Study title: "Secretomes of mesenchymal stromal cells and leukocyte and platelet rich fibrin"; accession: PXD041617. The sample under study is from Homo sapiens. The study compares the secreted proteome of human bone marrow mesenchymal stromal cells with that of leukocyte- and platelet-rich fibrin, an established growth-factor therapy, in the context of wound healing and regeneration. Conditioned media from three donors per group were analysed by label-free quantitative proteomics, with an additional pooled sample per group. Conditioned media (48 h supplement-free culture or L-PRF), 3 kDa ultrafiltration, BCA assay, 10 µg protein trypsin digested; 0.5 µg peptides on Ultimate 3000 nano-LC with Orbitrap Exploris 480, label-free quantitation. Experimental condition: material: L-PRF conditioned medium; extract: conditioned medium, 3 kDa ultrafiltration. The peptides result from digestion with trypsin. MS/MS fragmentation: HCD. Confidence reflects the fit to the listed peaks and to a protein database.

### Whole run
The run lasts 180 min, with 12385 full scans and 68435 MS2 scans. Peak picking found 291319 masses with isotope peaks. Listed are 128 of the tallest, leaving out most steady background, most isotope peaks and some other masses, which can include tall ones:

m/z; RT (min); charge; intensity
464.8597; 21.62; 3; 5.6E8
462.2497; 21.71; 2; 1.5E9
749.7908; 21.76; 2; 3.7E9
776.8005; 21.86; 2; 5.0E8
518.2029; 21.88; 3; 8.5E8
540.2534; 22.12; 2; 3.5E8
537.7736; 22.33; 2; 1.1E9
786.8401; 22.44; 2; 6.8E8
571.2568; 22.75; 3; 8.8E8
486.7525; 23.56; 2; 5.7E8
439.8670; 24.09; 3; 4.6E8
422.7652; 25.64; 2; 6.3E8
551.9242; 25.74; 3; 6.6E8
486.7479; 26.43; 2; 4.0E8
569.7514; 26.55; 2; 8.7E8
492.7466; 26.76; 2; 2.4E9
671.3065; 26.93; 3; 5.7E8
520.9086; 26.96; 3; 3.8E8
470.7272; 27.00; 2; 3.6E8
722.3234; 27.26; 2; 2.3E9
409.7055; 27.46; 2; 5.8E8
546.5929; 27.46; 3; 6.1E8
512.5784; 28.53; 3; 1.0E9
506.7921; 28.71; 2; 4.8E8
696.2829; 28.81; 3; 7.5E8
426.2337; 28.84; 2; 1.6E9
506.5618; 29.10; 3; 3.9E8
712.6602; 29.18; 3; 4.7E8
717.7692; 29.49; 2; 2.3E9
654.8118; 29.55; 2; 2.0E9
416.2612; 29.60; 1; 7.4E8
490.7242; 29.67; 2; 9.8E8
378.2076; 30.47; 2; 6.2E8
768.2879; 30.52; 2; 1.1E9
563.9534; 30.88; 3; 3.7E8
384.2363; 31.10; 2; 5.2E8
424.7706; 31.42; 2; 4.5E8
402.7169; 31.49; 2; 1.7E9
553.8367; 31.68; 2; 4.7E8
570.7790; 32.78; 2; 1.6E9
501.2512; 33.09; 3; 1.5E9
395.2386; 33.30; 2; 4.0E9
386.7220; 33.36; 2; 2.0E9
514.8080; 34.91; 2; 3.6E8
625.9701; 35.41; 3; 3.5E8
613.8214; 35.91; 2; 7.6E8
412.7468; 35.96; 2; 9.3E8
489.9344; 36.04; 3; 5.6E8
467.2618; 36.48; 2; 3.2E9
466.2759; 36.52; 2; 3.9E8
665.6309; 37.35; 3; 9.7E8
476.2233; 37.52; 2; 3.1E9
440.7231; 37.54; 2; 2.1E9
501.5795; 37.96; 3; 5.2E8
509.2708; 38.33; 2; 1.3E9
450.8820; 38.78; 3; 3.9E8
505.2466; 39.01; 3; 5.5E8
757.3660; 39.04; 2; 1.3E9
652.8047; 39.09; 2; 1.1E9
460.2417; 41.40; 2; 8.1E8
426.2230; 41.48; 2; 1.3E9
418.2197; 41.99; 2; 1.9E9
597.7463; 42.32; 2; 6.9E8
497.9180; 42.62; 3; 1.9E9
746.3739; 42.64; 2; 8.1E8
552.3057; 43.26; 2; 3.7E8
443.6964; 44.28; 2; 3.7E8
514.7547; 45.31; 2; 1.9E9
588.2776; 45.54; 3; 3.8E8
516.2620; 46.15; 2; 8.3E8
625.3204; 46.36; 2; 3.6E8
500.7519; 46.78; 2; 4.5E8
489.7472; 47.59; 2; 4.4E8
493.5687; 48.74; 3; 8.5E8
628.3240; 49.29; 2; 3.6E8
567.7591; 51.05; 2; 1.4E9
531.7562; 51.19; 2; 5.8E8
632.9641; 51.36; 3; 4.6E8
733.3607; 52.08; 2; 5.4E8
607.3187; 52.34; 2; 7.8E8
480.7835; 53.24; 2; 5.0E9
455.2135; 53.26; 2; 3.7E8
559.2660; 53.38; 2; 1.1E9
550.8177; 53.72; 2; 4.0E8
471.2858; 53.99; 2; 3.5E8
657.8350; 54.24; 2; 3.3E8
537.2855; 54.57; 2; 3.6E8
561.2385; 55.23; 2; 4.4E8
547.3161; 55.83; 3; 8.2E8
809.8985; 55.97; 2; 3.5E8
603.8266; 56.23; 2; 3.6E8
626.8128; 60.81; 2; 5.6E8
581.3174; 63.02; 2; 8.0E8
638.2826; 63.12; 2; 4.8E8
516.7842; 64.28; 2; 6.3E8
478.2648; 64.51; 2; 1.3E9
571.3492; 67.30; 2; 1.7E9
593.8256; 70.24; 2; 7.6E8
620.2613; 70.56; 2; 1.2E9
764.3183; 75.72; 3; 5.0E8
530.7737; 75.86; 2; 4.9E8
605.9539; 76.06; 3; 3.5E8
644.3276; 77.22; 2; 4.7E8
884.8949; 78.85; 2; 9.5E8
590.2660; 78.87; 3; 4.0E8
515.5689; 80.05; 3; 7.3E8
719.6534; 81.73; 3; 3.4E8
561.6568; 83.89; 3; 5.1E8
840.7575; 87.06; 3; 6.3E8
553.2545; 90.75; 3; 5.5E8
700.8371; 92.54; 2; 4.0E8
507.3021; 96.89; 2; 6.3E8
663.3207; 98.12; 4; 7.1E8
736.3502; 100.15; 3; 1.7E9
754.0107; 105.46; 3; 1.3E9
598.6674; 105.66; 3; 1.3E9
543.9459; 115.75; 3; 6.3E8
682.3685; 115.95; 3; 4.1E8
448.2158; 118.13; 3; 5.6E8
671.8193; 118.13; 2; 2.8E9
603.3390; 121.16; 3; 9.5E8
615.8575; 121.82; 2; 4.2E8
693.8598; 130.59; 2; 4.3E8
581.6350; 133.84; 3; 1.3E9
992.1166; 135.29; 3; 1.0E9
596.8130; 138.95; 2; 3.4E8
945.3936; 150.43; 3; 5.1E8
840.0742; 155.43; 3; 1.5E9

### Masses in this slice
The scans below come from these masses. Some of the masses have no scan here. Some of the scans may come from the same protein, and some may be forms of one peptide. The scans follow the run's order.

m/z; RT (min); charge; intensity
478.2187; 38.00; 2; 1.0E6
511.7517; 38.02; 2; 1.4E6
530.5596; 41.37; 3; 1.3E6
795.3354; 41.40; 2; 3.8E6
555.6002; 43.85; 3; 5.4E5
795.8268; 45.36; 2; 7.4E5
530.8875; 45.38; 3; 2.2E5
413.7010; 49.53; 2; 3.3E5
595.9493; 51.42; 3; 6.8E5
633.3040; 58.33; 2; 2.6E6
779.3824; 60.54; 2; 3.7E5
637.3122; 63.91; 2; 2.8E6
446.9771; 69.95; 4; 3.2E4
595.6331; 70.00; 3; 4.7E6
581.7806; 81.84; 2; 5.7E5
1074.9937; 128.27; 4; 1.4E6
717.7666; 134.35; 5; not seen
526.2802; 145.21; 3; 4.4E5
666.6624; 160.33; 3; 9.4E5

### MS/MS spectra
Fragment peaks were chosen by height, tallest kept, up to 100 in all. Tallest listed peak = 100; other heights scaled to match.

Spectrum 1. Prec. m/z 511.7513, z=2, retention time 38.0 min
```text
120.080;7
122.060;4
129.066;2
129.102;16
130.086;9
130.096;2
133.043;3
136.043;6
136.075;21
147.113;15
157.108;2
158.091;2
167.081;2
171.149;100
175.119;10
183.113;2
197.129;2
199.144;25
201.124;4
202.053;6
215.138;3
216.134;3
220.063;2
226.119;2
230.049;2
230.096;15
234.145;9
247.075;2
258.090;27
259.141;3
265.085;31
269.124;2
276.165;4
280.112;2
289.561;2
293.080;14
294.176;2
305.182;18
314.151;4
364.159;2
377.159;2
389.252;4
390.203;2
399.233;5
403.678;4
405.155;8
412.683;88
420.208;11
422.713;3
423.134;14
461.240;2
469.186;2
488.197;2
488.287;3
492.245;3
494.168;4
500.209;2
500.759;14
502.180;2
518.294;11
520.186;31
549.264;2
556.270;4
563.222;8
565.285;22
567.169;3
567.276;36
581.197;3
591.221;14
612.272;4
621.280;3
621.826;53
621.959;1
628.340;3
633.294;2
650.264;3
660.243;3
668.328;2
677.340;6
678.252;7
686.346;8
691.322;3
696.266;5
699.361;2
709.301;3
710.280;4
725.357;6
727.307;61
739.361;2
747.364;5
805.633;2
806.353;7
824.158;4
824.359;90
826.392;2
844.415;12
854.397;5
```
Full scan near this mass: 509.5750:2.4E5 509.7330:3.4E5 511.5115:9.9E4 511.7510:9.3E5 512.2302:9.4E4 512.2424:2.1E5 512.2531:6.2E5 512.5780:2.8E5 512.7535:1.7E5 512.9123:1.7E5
Best match: VVPC(cam)FDASK [0.99]
Protein: Filamin-A (FLNA, P21333)
What each peak is:
120.080: imm(F)
129.102: y1-H2O+
130.086: y1-NH3+
133.043: imm(C(cam))
147.113: y1+
171.149: a2+
197.129: internal-VP
199.144: b2+
216.134: y2-H2O+
230.096: internal-PC(cam)-CO
234.145: y2+
258.090: internal-PC(cam)
305.182: y3+
364.159: y6++
403.678: y7-H2O++
405.155: internal-PC(cam)F
412.683: y7++
420.208: y4+
423.134: internal-C(cam)FD
494.168: internal-C(cam)FDA
520.186: internal-PC(cam)FD
549.264: y5-H2O+
567.276: y5+
591.221: internal-PC(cam)FDA
678.252: internal-PC(cam)FDAS
709.301: y6-H2O+
710.280: y6-NH3+
727.307: y6+
806.353: y7-H2O+
824.359: y7+

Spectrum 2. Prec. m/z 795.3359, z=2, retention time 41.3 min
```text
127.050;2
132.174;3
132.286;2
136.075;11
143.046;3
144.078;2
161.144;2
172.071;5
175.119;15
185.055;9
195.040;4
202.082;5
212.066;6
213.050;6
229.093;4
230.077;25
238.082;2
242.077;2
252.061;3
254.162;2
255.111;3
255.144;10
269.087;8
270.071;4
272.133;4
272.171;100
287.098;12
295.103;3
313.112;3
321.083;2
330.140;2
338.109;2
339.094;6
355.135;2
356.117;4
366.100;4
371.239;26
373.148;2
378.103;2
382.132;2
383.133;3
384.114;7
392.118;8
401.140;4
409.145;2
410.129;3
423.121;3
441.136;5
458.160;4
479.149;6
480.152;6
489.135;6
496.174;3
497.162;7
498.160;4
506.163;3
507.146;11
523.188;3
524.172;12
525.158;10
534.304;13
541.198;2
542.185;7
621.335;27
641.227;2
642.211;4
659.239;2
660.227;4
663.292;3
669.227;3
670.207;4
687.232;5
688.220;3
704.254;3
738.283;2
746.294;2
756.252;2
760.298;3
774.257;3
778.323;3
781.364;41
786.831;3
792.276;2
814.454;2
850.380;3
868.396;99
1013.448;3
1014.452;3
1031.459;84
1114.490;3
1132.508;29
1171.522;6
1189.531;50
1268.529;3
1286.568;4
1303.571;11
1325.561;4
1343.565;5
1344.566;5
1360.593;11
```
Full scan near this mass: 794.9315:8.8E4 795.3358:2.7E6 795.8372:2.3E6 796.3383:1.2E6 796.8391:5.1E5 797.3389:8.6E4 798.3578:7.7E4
Best match: DNGNGTYSC(cam)SYVPR [0.99]
Protein: Filamin-A (FLNA, P21333)
What each peak is:
136.075: imm(Y)
144.078: internal-NG-CO
172.071: internal-NG
175.119: y1+
202.082: a2+
212.066: b2-H2O+
213.050: b2-NH3+
229.093: internal-GNG
230.077: b2+
254.162: y2-H2O+
255.144: y2-NH3+
269.087: b3-H2O+
270.071: b3-NH3+
272.171: y2+
287.098: b3+
330.140: internal-GNGT
371.239: y3+
373.148: a4+
383.133: b4-H2O+
384.114: b4-NH3+
401.140: b4+
441.136: b5-NH3+
458.160: b5+
534.304: y4+
541.198: b6-H2O+
542.185: b6-NH3+
621.335: y5+
781.364: y6+
792.276: b8-NH3+
850.380: y7-H2O+
868.396: y7+
1013.448: y8-H2O+
1014.452: y8-H2O+ isotope
1031.459: y8+
1114.490: y9-H2O+
1132.508: y9+
1171.522: y10-H2O+
1189.531: y10+
1303.571: y11+
1343.565: y12-NH3+
1344.566: y12-NH3+ isotope
1360.593: y12+

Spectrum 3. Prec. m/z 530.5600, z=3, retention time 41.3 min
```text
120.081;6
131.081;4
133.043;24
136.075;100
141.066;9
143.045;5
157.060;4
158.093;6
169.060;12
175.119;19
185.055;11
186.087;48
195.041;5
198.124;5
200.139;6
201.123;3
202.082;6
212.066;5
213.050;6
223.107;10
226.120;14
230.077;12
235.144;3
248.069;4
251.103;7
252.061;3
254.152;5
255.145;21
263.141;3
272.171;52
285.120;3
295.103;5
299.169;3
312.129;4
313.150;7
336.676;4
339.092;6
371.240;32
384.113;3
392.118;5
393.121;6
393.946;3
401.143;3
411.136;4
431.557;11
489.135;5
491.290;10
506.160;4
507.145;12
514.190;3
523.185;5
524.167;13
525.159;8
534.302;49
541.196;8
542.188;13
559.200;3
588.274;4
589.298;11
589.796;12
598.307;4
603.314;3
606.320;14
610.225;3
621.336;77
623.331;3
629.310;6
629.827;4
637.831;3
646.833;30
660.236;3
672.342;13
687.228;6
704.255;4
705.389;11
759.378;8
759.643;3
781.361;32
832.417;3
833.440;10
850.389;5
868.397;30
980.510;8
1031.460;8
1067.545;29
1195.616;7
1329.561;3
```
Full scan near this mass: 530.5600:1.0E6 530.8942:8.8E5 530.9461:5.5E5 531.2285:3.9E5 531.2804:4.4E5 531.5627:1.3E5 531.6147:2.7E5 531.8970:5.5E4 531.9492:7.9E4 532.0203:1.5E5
The same neutral mass as scan 2, at another charge and at about the same time. Recurring here: that scan's y1+, y2+, y3+, y4+, y5+, y6+, y7+ and y8+.
Best match: DNGNGTYSC(cam)SYVPR [0.99]
Protein: Filamin-A (FLNA, P21333)
What each peak is:
133.043: imm(C(cam))
136.075: imm(Y)
158.093: y1-NH3+
175.119: y1+
202.082: a2+
212.066: b2-H2O+
213.050: b2-NH3+
223.107: internal-YS-CO
230.077: b2+
248.069: internal-SC(cam)
251.103: internal-YS
255.145: y2-NH3+
272.171: y2+
371.240: y3+
384.113: b4-NH3+
401.143: b4+
534.302: y4+
541.196: b6-H2O+
542.188: b6-NH3+
621.336: y5+
781.361: y6+
850.389: y7-H2O+
868.397: y7+
1031.460: y8+

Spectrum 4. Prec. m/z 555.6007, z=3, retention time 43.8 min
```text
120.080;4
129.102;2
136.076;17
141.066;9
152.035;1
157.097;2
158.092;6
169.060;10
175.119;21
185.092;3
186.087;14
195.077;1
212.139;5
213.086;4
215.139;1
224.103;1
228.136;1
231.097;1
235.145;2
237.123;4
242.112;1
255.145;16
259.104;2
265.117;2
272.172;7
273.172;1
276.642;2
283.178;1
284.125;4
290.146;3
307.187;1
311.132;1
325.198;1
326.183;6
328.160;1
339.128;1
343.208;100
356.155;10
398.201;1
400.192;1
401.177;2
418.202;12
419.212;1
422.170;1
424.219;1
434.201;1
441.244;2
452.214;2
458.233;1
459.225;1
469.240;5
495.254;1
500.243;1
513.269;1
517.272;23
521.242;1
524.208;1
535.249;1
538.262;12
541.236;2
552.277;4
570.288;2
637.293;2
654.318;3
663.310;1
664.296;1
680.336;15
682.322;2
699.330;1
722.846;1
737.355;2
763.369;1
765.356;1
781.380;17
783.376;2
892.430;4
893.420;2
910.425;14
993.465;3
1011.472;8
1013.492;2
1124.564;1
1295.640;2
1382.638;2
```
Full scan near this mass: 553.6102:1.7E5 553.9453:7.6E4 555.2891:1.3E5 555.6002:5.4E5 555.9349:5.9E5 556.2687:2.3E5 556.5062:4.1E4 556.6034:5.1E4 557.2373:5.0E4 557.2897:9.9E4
Best match: ANPSGNLTETYVQDR [0.99]
Protein: Filamin-A (FLNA, P21333)
What each peak is:
136.076: imm(Y)
157.097: internal-PS-CO
158.092: a2+
169.060: b2-NH3+
175.119: y1+
185.092: internal-PS
186.087: b2+
213.086: internal-TE-H2O
215.139: internal-LT
224.103: internal-PSG-H2O
228.136: internal-NL
231.097: internal-TE
237.123: internal-TY-CO
242.112: internal-PSG
255.145: a3+
259.104: internal-SGN
265.117: internal-TY
290.146: y2+
356.155: internal-NPSG
400.192: y3-H2O+
401.177: y3-NH3+
418.202: y3+
469.240: internal-PSGNL
500.243: y4-NH3+
517.272: y4+
524.208: b6-NH3+
541.236: b6+
570.288: internal-PSGNLT
637.293: b7-NH3+
654.318: b7+
663.310: y5-NH3+
680.336: y5+
737.355: b8-H2O+
763.369: y6-H2O+
781.380: y6+
910.425: y7+
993.465: y8-H2O+
1011.472: y8+
1124.564: y9+

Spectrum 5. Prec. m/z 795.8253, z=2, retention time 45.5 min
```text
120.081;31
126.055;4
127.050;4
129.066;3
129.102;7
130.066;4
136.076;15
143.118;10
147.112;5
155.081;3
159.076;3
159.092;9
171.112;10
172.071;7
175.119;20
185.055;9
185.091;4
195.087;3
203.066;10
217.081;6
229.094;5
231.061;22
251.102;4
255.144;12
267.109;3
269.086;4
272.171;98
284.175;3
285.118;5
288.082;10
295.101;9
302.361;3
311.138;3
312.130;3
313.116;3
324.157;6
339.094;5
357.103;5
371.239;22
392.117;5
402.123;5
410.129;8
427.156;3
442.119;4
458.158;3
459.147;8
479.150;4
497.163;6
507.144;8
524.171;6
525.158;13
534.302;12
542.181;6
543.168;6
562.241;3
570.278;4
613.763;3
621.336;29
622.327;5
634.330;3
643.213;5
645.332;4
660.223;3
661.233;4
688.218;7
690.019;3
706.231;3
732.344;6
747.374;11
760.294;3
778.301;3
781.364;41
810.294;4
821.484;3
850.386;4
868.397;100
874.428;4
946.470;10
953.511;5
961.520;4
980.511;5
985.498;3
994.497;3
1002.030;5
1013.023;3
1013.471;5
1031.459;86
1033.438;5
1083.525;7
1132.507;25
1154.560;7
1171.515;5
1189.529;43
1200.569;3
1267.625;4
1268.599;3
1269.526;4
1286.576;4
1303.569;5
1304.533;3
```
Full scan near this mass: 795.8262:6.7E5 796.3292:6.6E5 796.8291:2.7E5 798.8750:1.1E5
Against scan 3, the neutral mass is about 0.98 Da heavier. The peaks in common include that scan's y1+, y2+, y3+, y4+, y5+, y6+, y7+ and y8+. Moved by the same mass: scan 3's b2+ to 231.061, b4+ to 402.123.
Best match: DN(deam)GNGTYSC(cam)SYVPR [0.98]
Protein: Filamin-A (FLNA, P21333)
What each peak is:
136.076: imm(Y)
159.076: internal-GT
172.071: internal-GN
175.119: y1+
203.066: a2+
229.094: internal-GNG
231.061: b2+
251.102: internal-YS
255.144: y2-NH3+
272.171: y2+
288.082: b3+
371.239: y3+
402.123: b4+
442.119: b5-NH3+
459.147: b5+
534.302: y4+
542.181: b6-H2O+
543.168: b6-NH3+
621.336: y5+
706.231: b7-NH3+
781.364: y6+
810.294: b8+
850.386: y7-H2O+
868.397: y7+
1031.459: y8+
1132.507: y9+
1171.515: y10-H2O+
1189.529: y10+
1303.569: y11+

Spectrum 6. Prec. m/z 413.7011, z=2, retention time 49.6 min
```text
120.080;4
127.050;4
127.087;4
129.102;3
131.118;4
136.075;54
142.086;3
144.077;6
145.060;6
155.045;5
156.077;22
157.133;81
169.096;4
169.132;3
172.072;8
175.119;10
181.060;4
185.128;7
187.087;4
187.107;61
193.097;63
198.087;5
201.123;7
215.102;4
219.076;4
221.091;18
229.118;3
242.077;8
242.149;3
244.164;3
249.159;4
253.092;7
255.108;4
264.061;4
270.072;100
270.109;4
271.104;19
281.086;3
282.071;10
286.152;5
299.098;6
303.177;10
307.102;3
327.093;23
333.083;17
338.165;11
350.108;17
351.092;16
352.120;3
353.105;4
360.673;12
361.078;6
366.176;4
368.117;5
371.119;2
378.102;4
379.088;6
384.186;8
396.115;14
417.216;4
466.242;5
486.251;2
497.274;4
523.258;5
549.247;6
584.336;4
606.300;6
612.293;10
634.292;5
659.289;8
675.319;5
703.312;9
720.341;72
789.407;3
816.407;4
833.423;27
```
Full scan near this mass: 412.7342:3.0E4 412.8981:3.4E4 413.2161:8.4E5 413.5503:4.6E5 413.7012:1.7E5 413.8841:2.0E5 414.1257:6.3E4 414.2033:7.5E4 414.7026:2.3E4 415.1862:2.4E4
Best match: DVDIIDH [0.75]; other [0.25]
Protein: Filamin-A (FLNA, P21333), if the peptide is right
What each peak is:
156.077: y1+
187.107: a2+
215.102: b2+
253.092: y2-H2O+
271.104: y2+
366.176: y3-H2O+
384.186: y3+
497.274: y4+
612.293: y5+

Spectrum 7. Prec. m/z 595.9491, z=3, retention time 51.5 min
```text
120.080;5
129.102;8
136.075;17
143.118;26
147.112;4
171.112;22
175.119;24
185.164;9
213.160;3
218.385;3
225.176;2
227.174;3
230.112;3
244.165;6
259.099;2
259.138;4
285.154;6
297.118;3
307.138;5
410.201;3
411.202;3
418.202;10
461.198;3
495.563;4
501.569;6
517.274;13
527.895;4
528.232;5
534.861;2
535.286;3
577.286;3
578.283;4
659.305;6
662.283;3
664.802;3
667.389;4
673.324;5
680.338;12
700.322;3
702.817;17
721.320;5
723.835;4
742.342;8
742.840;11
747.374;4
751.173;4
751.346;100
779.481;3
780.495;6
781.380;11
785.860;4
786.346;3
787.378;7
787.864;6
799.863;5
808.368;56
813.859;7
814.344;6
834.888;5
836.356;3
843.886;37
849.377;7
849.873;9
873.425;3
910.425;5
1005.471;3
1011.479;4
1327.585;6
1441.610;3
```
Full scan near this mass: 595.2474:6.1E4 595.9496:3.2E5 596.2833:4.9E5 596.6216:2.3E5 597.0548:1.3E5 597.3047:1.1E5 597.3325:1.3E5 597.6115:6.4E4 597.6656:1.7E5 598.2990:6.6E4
Best match: not identified

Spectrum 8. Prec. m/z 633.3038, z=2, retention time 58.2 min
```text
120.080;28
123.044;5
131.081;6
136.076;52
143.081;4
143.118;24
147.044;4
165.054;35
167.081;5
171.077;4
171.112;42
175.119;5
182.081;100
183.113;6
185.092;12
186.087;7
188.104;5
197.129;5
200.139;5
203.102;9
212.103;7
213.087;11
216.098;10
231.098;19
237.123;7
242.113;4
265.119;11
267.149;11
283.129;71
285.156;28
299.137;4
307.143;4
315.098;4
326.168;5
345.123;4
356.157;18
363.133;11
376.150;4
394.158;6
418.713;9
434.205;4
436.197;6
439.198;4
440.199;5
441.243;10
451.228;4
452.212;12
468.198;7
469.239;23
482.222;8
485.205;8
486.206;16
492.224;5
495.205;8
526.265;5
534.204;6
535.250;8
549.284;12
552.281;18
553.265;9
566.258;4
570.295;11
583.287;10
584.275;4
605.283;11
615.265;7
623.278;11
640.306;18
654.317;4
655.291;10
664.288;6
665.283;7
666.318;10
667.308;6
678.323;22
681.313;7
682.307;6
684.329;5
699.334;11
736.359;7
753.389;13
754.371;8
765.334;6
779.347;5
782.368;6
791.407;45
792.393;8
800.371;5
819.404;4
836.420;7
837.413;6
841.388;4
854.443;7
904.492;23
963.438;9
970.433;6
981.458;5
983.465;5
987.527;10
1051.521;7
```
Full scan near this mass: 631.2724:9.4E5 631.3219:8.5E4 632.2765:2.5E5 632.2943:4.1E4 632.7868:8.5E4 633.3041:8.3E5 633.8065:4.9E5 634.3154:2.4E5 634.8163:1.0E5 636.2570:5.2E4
Best match: VANPSGNLTETY [0.99]
Protein: Filamin-A (FLNA, P21333)
What each peak is:
136.076: imm(Y)
143.118: a2+
167.081: internal-PS-H2O
171.112: b2+
182.081: y1+
185.092: internal-PS
186.087: internal-AN
203.102: internal-TE-CO
212.103: internal-NP
213.087: internal-TE-H2O
231.098: internal-TE
242.113: internal-PSG
265.119: y2-H2O+
267.149: b3-H2O+
283.129: y2+
285.156: b3+
299.137: internal-NPS
356.157: internal-NPSG
394.158: y3-H2O+
441.243: a5+
451.228: b5-H2O+
452.212: b5-NH3+
469.239: b5+
495.205: y4-H2O+
526.265: b6+
623.278: b7-NH3+
640.306: b7+
736.359: b8-NH3+
753.389: b8+
779.347: y7-H2O+
836.420: b9-H2O+
837.413: b9-NH3+
854.443: b9+
963.438: y9-H2O+
981.458: y9+

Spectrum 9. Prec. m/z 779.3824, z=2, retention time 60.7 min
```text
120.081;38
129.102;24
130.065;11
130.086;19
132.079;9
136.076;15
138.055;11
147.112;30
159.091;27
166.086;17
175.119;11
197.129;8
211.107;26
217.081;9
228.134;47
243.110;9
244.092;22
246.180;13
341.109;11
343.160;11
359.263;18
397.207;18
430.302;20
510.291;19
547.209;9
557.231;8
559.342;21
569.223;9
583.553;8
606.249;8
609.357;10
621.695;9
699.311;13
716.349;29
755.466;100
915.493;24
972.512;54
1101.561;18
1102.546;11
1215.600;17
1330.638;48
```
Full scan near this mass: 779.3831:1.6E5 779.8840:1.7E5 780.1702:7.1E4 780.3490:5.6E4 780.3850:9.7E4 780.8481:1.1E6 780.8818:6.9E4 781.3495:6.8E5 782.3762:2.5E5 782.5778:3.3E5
Best match: VQDNEGC(cam)PVEALVK [0.99]
Protein: Filamin-A (FLNA, P21333)
What each peak is:
129.102: y1-H2O+
130.086: y1-NH3+
147.112: y1+
197.129: internal-PV
211.107: b2-NH3+
228.134: b2+
244.092: internal-QD
246.180: y2+
343.160: b3+
359.263: y3+
397.207: internal-PVEA
430.302: y4+
510.291: internal-PVEAL
559.342: y5+
569.223: b5-NH3+
609.357: internal-PVEALV
755.466: y7+
915.493: y8+
972.512: y9+
1101.561: y10+
1215.600: y11+
1330.638: y12+

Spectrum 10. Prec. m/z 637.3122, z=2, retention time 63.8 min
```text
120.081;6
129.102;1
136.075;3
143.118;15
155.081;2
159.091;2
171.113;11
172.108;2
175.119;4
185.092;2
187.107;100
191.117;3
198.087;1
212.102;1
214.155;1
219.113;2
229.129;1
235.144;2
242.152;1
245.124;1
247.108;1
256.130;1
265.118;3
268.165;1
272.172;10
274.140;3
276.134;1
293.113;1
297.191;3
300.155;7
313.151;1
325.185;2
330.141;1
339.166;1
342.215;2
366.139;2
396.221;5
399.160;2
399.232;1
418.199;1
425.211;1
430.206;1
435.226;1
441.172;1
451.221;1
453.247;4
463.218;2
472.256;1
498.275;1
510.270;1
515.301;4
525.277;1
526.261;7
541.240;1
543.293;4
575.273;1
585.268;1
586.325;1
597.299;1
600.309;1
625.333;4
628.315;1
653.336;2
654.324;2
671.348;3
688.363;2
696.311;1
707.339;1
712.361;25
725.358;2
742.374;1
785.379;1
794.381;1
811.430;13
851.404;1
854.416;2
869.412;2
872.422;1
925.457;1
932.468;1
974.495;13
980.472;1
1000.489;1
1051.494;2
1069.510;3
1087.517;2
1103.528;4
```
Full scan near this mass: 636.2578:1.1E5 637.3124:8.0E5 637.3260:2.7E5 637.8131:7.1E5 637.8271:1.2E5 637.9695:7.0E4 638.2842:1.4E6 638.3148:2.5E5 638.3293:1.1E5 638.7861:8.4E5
Best match: AFGPGLQGGSAGSPA [0.99]
Protein: Filamin-A (FLNA, P21333)
What each peak is:
120.081: imm(F)
143.118: internal-GL-CO
155.081: internal-GP
171.113: internal-GL
185.092: internal-SP
187.107: y2+
191.117: a2+
212.102: internal-GPG
214.155: internal-LQ-CO
219.113: b2+
242.152: internal-LQ
256.130: y3-H2O+
268.165: internal-PGL
274.140: y3+
276.134: b3+
313.151: y4-H2O+
325.185: internal-GPGL
330.141: internal-QGGS
396.221: internal-PGLQ
430.206: b5+
453.247: internal-PGLQG
510.270: internal-PGLQGG
515.301: a6+
525.277: b6-H2O+
543.293: b6+
585.268: y8-H2O+
628.315: precursor-H2O++
653.336: b7-H2O+
654.324: b7-NH3+
671.348: b7+
785.379: b9+
854.416: b10-H2O+
872.422: b10+
925.457: b11-H2O+
980.472: y12-H2O+
1000.489: b12+
1069.510: b13-H2O+
1087.517: b13+

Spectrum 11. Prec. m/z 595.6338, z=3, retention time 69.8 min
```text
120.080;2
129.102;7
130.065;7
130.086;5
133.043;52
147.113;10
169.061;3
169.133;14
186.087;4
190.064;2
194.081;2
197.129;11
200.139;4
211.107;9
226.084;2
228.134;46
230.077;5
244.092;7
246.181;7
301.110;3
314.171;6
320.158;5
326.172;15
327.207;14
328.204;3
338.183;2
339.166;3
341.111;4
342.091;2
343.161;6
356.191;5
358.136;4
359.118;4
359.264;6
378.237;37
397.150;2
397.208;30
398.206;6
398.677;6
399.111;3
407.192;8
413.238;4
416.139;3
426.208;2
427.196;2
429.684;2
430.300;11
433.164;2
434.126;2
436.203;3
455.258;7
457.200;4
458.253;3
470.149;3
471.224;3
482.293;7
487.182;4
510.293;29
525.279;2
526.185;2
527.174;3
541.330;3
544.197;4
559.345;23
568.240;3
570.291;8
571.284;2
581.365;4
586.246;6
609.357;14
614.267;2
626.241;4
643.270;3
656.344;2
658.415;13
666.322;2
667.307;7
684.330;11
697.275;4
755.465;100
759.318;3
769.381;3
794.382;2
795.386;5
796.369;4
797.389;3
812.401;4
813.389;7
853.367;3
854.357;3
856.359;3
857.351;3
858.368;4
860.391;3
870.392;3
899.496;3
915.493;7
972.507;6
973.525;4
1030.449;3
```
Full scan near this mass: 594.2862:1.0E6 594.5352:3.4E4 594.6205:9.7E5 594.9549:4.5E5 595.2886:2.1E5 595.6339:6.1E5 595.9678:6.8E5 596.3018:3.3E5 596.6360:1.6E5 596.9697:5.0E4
Compared with scan 9, the neutral mass is about 227.13 Da heavier. Shared peaks include scan 9's y1+, y2+, y3+, y4+, y5+, y7+, y8+ and y9+. Shifted by that mass: scan 9's b3+ to 570.291 (b5+ here).
Best match: VQVQDNEGC(cam)PVEALVK [0.99]
Protein: Filamin-A (FLNA, P21333)
What each peak is:
129.102: y1-H2O+
130.086: y1-NH3+
133.043: imm(C(cam))
147.113: y1+
169.133: internal-PV-CO
197.129: internal-PV
200.139: a2+
211.107: b2-NH3+
228.134: b2+
230.077: internal-DN
244.092: internal-QD
246.181: y2+
314.171: internal-EAL
326.172: internal-PVE
327.207: b3+
341.111: internal-DNE-H2O
343.161: internal-VQD
356.191: internal-QVQ
358.136: internal-QDN
359.118: internal-DNE
359.264: y3+
378.237: y7++
397.208: internal-PVEA
413.238: internal-VEAL
416.139: internal-DNEG
430.300: y4+
455.258: b4+
458.253: y8++
510.293: internal-PVEAL
541.330: y5-H2O+
559.345: y5+
570.291: b5+
609.357: internal-PVEALV
658.415: y6+
666.322: b6-H2O+
667.307: b6-NH3+
684.330: b6+
755.465: y7+
853.367: b8-NH3+
870.392: b8+
915.493: y8+
972.507: y9+

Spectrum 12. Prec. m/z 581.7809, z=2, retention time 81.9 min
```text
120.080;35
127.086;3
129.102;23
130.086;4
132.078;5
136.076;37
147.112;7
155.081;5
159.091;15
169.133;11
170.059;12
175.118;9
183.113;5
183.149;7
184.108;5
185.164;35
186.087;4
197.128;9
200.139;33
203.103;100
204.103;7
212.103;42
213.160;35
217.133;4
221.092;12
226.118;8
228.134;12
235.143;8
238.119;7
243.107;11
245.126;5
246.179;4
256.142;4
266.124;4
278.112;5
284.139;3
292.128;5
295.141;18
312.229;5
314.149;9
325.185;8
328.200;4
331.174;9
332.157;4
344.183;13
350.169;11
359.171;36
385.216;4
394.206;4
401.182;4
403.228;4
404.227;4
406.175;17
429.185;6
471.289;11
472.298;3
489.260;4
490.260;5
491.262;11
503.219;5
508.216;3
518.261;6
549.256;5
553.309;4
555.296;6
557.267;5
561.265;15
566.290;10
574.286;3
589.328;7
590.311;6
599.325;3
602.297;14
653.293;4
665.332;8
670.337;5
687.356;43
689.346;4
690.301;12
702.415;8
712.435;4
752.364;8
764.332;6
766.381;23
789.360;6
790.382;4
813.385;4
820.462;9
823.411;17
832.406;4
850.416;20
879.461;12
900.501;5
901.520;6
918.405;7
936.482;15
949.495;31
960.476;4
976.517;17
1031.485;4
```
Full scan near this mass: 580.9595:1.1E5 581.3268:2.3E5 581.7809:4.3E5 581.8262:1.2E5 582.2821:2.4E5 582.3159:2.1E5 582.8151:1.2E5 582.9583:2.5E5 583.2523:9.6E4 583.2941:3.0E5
Best match: YGGQPVPNFPS [0.99]
Protein: Filamin-A (FLNA, P21333)
What each peak is:
120.080: imm(F)
136.076: imm(Y)
203.103: y2+
204.103: y2+ isotope
221.092: b2+
243.107: internal-GGQ
278.112: b3+
325.185: internal-QPV
332.157: y3-H2O+
350.169: y3+
359.171: internal-PNF
406.175: b4+
503.219: b5+
561.265: y5+
602.297: b6+
813.385: b8+

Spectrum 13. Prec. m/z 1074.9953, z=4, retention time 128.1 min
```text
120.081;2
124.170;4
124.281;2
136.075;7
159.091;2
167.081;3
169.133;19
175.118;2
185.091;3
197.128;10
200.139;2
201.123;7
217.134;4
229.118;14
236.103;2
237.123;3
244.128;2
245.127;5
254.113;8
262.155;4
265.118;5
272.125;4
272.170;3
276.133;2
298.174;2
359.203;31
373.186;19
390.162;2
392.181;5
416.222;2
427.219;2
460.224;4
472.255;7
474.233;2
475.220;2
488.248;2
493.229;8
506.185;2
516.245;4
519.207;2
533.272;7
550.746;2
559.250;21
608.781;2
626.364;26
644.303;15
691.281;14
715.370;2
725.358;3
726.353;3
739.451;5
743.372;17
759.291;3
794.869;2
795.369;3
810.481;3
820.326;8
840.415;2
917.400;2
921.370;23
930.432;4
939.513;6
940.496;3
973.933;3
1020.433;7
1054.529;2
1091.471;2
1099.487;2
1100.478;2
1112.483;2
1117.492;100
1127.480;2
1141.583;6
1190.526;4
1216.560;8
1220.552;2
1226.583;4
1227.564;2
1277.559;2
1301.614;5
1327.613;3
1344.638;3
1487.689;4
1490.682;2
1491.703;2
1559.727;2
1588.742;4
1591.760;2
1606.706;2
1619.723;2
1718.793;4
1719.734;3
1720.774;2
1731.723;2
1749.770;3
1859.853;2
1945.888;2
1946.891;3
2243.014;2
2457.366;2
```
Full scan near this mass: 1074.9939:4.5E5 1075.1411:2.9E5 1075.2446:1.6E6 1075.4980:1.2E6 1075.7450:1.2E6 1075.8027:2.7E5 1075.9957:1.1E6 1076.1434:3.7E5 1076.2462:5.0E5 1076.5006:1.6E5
Best match: VEYTPYEEGLHSVDVTYDGSPVPSSPFQVPVTEGC(cam)DPSR [0.99]
Protein: Filamin-A (FLNA, P21333)
What each peak is:
120.081: imm(F)
136.075: imm(Y)
167.081: internal-SP-H2O
169.133: internal-PV-CO
175.118: y1+
185.091: internal-SP
197.128: internal-PV
201.123: a2+
229.118: b2+
237.123: internal-YT-CO
245.127: y2-NH3+
254.113: internal-PSS-H2O
265.118: internal-YT
272.125: internal-PSS
276.133: internal-FQ
298.174: internal-PVT
359.203: y3+
373.186: internal-PFQ
390.162: internal-PYE
392.181: b3+
427.219: internal-PVTE
472.255: internal-PFQV
474.233: y4+
475.220: b4-H2O+
493.229: b4+
516.245: internal-PSSPF
519.207: internal-PYEE
559.250: y10++
608.781: y11++
644.303: internal-PSSPFQ
691.281: y6+
794.869: y14++
795.369: y14++ isotope
820.326: y7+
921.370: y8+
930.432: y17++
1020.433: y9+
1099.487: y10-H2O+
1100.478: y10-NH3+
1112.483: b20-H2O++
1117.492: y10+
1216.560: y11+
1491.703: y13+
1588.742: y14+
1619.723: b14+
1718.793: b15+
1859.853: y17+
Further peaks fit a co-eluting peptide: GVSSC(cam)QQC(cam)LAVSPMC(cam)AWC(cam)SDEALPLGSPR [z=3] - b3+ 244.128, y2+ 272.170, y4+ 416.222, y6+ 626.364, y8+ 810.481, y11+ 1141.583, b11+ 1190.526, b12+ 1277.559, y12+ 1301.614, y13+ 1487.689

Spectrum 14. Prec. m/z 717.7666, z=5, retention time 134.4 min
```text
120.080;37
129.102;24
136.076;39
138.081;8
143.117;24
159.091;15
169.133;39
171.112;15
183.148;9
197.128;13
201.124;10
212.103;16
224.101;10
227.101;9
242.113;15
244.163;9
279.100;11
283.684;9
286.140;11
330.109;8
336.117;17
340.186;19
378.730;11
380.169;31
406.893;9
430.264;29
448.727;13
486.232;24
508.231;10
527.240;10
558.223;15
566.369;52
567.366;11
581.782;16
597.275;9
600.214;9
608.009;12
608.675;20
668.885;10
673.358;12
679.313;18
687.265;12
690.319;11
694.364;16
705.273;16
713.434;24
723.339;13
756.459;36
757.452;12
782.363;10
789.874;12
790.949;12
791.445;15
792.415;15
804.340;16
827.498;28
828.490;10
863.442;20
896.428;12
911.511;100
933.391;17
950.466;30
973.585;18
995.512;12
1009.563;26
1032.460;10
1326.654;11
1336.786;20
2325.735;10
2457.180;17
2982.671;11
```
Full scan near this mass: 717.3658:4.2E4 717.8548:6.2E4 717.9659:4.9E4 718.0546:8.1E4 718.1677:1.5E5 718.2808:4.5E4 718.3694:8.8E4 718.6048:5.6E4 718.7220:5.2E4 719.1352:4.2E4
Best match: EEGPYEVEVTYDGVPVPGSPFPLEAVAPTKPSKV [0.90]
Protein: Filamin-A (FLNA, P21333)
What each peak is:
120.080: imm(F)
136.076: imm(Y)
224.101: internal-PGS-H2O
242.113: internal-PGS
336.117: internal-YDG
340.186: internal-PLE
378.730: y7++
430.264: y4+
486.232: internal-PGSPF
558.223: b5-H2O+
608.009: y18+++
668.885: y13++
687.265: b6-H2O+
705.273: b6+
756.459: y7+
790.949: y15++
791.445: y15++ isotope
804.340: b7+
827.498: y8+
911.511: y18++
933.391: b8+
1009.563: y20++
1032.460: b9+
1336.786: y13+

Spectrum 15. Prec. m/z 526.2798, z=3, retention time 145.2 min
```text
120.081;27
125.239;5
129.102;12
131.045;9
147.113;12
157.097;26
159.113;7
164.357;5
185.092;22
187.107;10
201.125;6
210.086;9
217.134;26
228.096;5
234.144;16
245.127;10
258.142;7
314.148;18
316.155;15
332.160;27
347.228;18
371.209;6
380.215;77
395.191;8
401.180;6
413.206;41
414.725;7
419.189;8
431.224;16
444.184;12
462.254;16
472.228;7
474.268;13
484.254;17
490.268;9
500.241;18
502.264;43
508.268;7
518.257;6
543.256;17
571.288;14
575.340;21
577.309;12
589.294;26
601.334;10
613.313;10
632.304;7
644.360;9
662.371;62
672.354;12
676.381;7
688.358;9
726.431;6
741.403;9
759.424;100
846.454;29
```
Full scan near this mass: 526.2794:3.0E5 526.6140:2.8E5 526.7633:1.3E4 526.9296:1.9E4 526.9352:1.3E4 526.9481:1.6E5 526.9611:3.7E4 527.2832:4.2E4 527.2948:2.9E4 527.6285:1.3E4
Best match: no peptide assigned

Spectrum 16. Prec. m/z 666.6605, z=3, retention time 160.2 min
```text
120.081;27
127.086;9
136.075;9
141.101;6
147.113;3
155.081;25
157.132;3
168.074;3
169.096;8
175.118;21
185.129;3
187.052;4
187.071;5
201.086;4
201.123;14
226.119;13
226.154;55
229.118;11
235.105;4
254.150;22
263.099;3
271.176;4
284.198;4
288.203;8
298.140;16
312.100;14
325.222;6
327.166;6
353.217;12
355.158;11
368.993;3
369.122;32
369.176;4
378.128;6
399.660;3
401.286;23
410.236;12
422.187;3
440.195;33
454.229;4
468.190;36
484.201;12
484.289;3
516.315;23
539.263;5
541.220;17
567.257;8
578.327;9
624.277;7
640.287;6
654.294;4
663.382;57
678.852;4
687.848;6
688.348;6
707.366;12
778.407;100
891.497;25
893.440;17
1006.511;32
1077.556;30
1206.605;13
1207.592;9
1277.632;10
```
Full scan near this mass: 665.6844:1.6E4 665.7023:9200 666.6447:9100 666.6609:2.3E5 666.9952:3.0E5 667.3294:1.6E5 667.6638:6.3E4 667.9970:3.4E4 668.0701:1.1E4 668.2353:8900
Best match: C(pyrocam)APGVVGPAEADIDFDIIR [0.70]; other [0.30]
Protein: Filamin-A (FLNA, P21333), if the peptide is right
What each peak is:
120.081: imm(F)
127.086: internal-PG-CO
141.101: internal-AP-CO
155.081: internal-PG
169.096: internal-AP
175.118: y1+
187.052: a2+
187.071: internal-AD
201.086: internal-AE
201.123: internal-DI-CO
226.119: internal-APG
229.118: internal-DI
254.150: internal-PGV
271.176: y2-NH3+
288.203: y2+
298.140: internal-PAE
312.100: b3+
353.217: internal-PGVV
355.158: internal-GPAE
369.122: b4+
369.176: internal-PAEA
378.128: internal-DFD
401.286: y3+
410.236: internal-PGVVG
440.195: a5+
468.190: b5+
484.201: internal-PAEAD
516.315: y4+
539.263: a6+
567.257: b6+
624.277: b7+
663.382: y5+
687.848: y12++
688.348: y12++ isotope
778.407: y6+
891.497: y7+
1006.511: y8+
1077.556: y9+
1206.605: y10+
1277.632: y11+

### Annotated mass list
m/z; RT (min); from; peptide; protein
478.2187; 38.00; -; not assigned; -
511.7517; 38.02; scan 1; VVPC(cam)FDASK; FLNA
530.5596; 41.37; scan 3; DNGNGTYSC(cam)SYVPR; FLNA
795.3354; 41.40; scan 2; DNGNGTYSC(cam)SYVPR; FLNA
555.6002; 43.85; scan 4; ANPSGNLTETYVQDR; FLNA
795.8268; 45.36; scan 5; DN(deam)GNGTYSC(cam)SYVPR; FLNA
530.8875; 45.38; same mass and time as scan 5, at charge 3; DN(deam)GNGTYSC(cam)SYVPR; FLNA
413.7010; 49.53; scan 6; DVDIIDH (uncertain); FLNA, if the peptide is right
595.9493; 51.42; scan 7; not assigned; -
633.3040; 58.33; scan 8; VANPSGNLTETY; FLNA
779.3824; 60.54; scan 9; VQDNEGC(cam)PVEALVK; FLNA
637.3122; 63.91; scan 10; AFGPGLQGGSAGSPA; FLNA
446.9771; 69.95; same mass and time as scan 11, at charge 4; VQVQDNEGC(cam)PVEALVK; FLNA
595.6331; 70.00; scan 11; VQVQDNEGC(cam)PVEALVK; FLNA
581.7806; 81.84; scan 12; YGGQPVPNFPS; FLNA
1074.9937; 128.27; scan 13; VEYTPYEEGLHSVDVTYDGSPVPSSPFQVPVTEGC(cam)DPSR; FLNA
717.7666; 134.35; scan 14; EEGPYEVEVTYDGVPVPGSPFPLEAVAPTKPSKV; FLNA
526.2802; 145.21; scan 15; not assigned; -
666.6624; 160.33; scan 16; C(pyrocam)APGVVGPAEADIDFDIIR (uncertain); FLNA, if the peptide is right

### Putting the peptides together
- Scans 1, 2, 3, 4, 5, 8, 9, 10, 11, 12, 13 and 14: 10 peptides of Filamin-A (FLNA, P21333). These scans cover residues 709-738, 1037-1070, 1072-1086, 1154-1162, 1235-1245, 1297-1312 and 1319-1357 of its 2647 residues. Scans 6 and 16 may belong here too.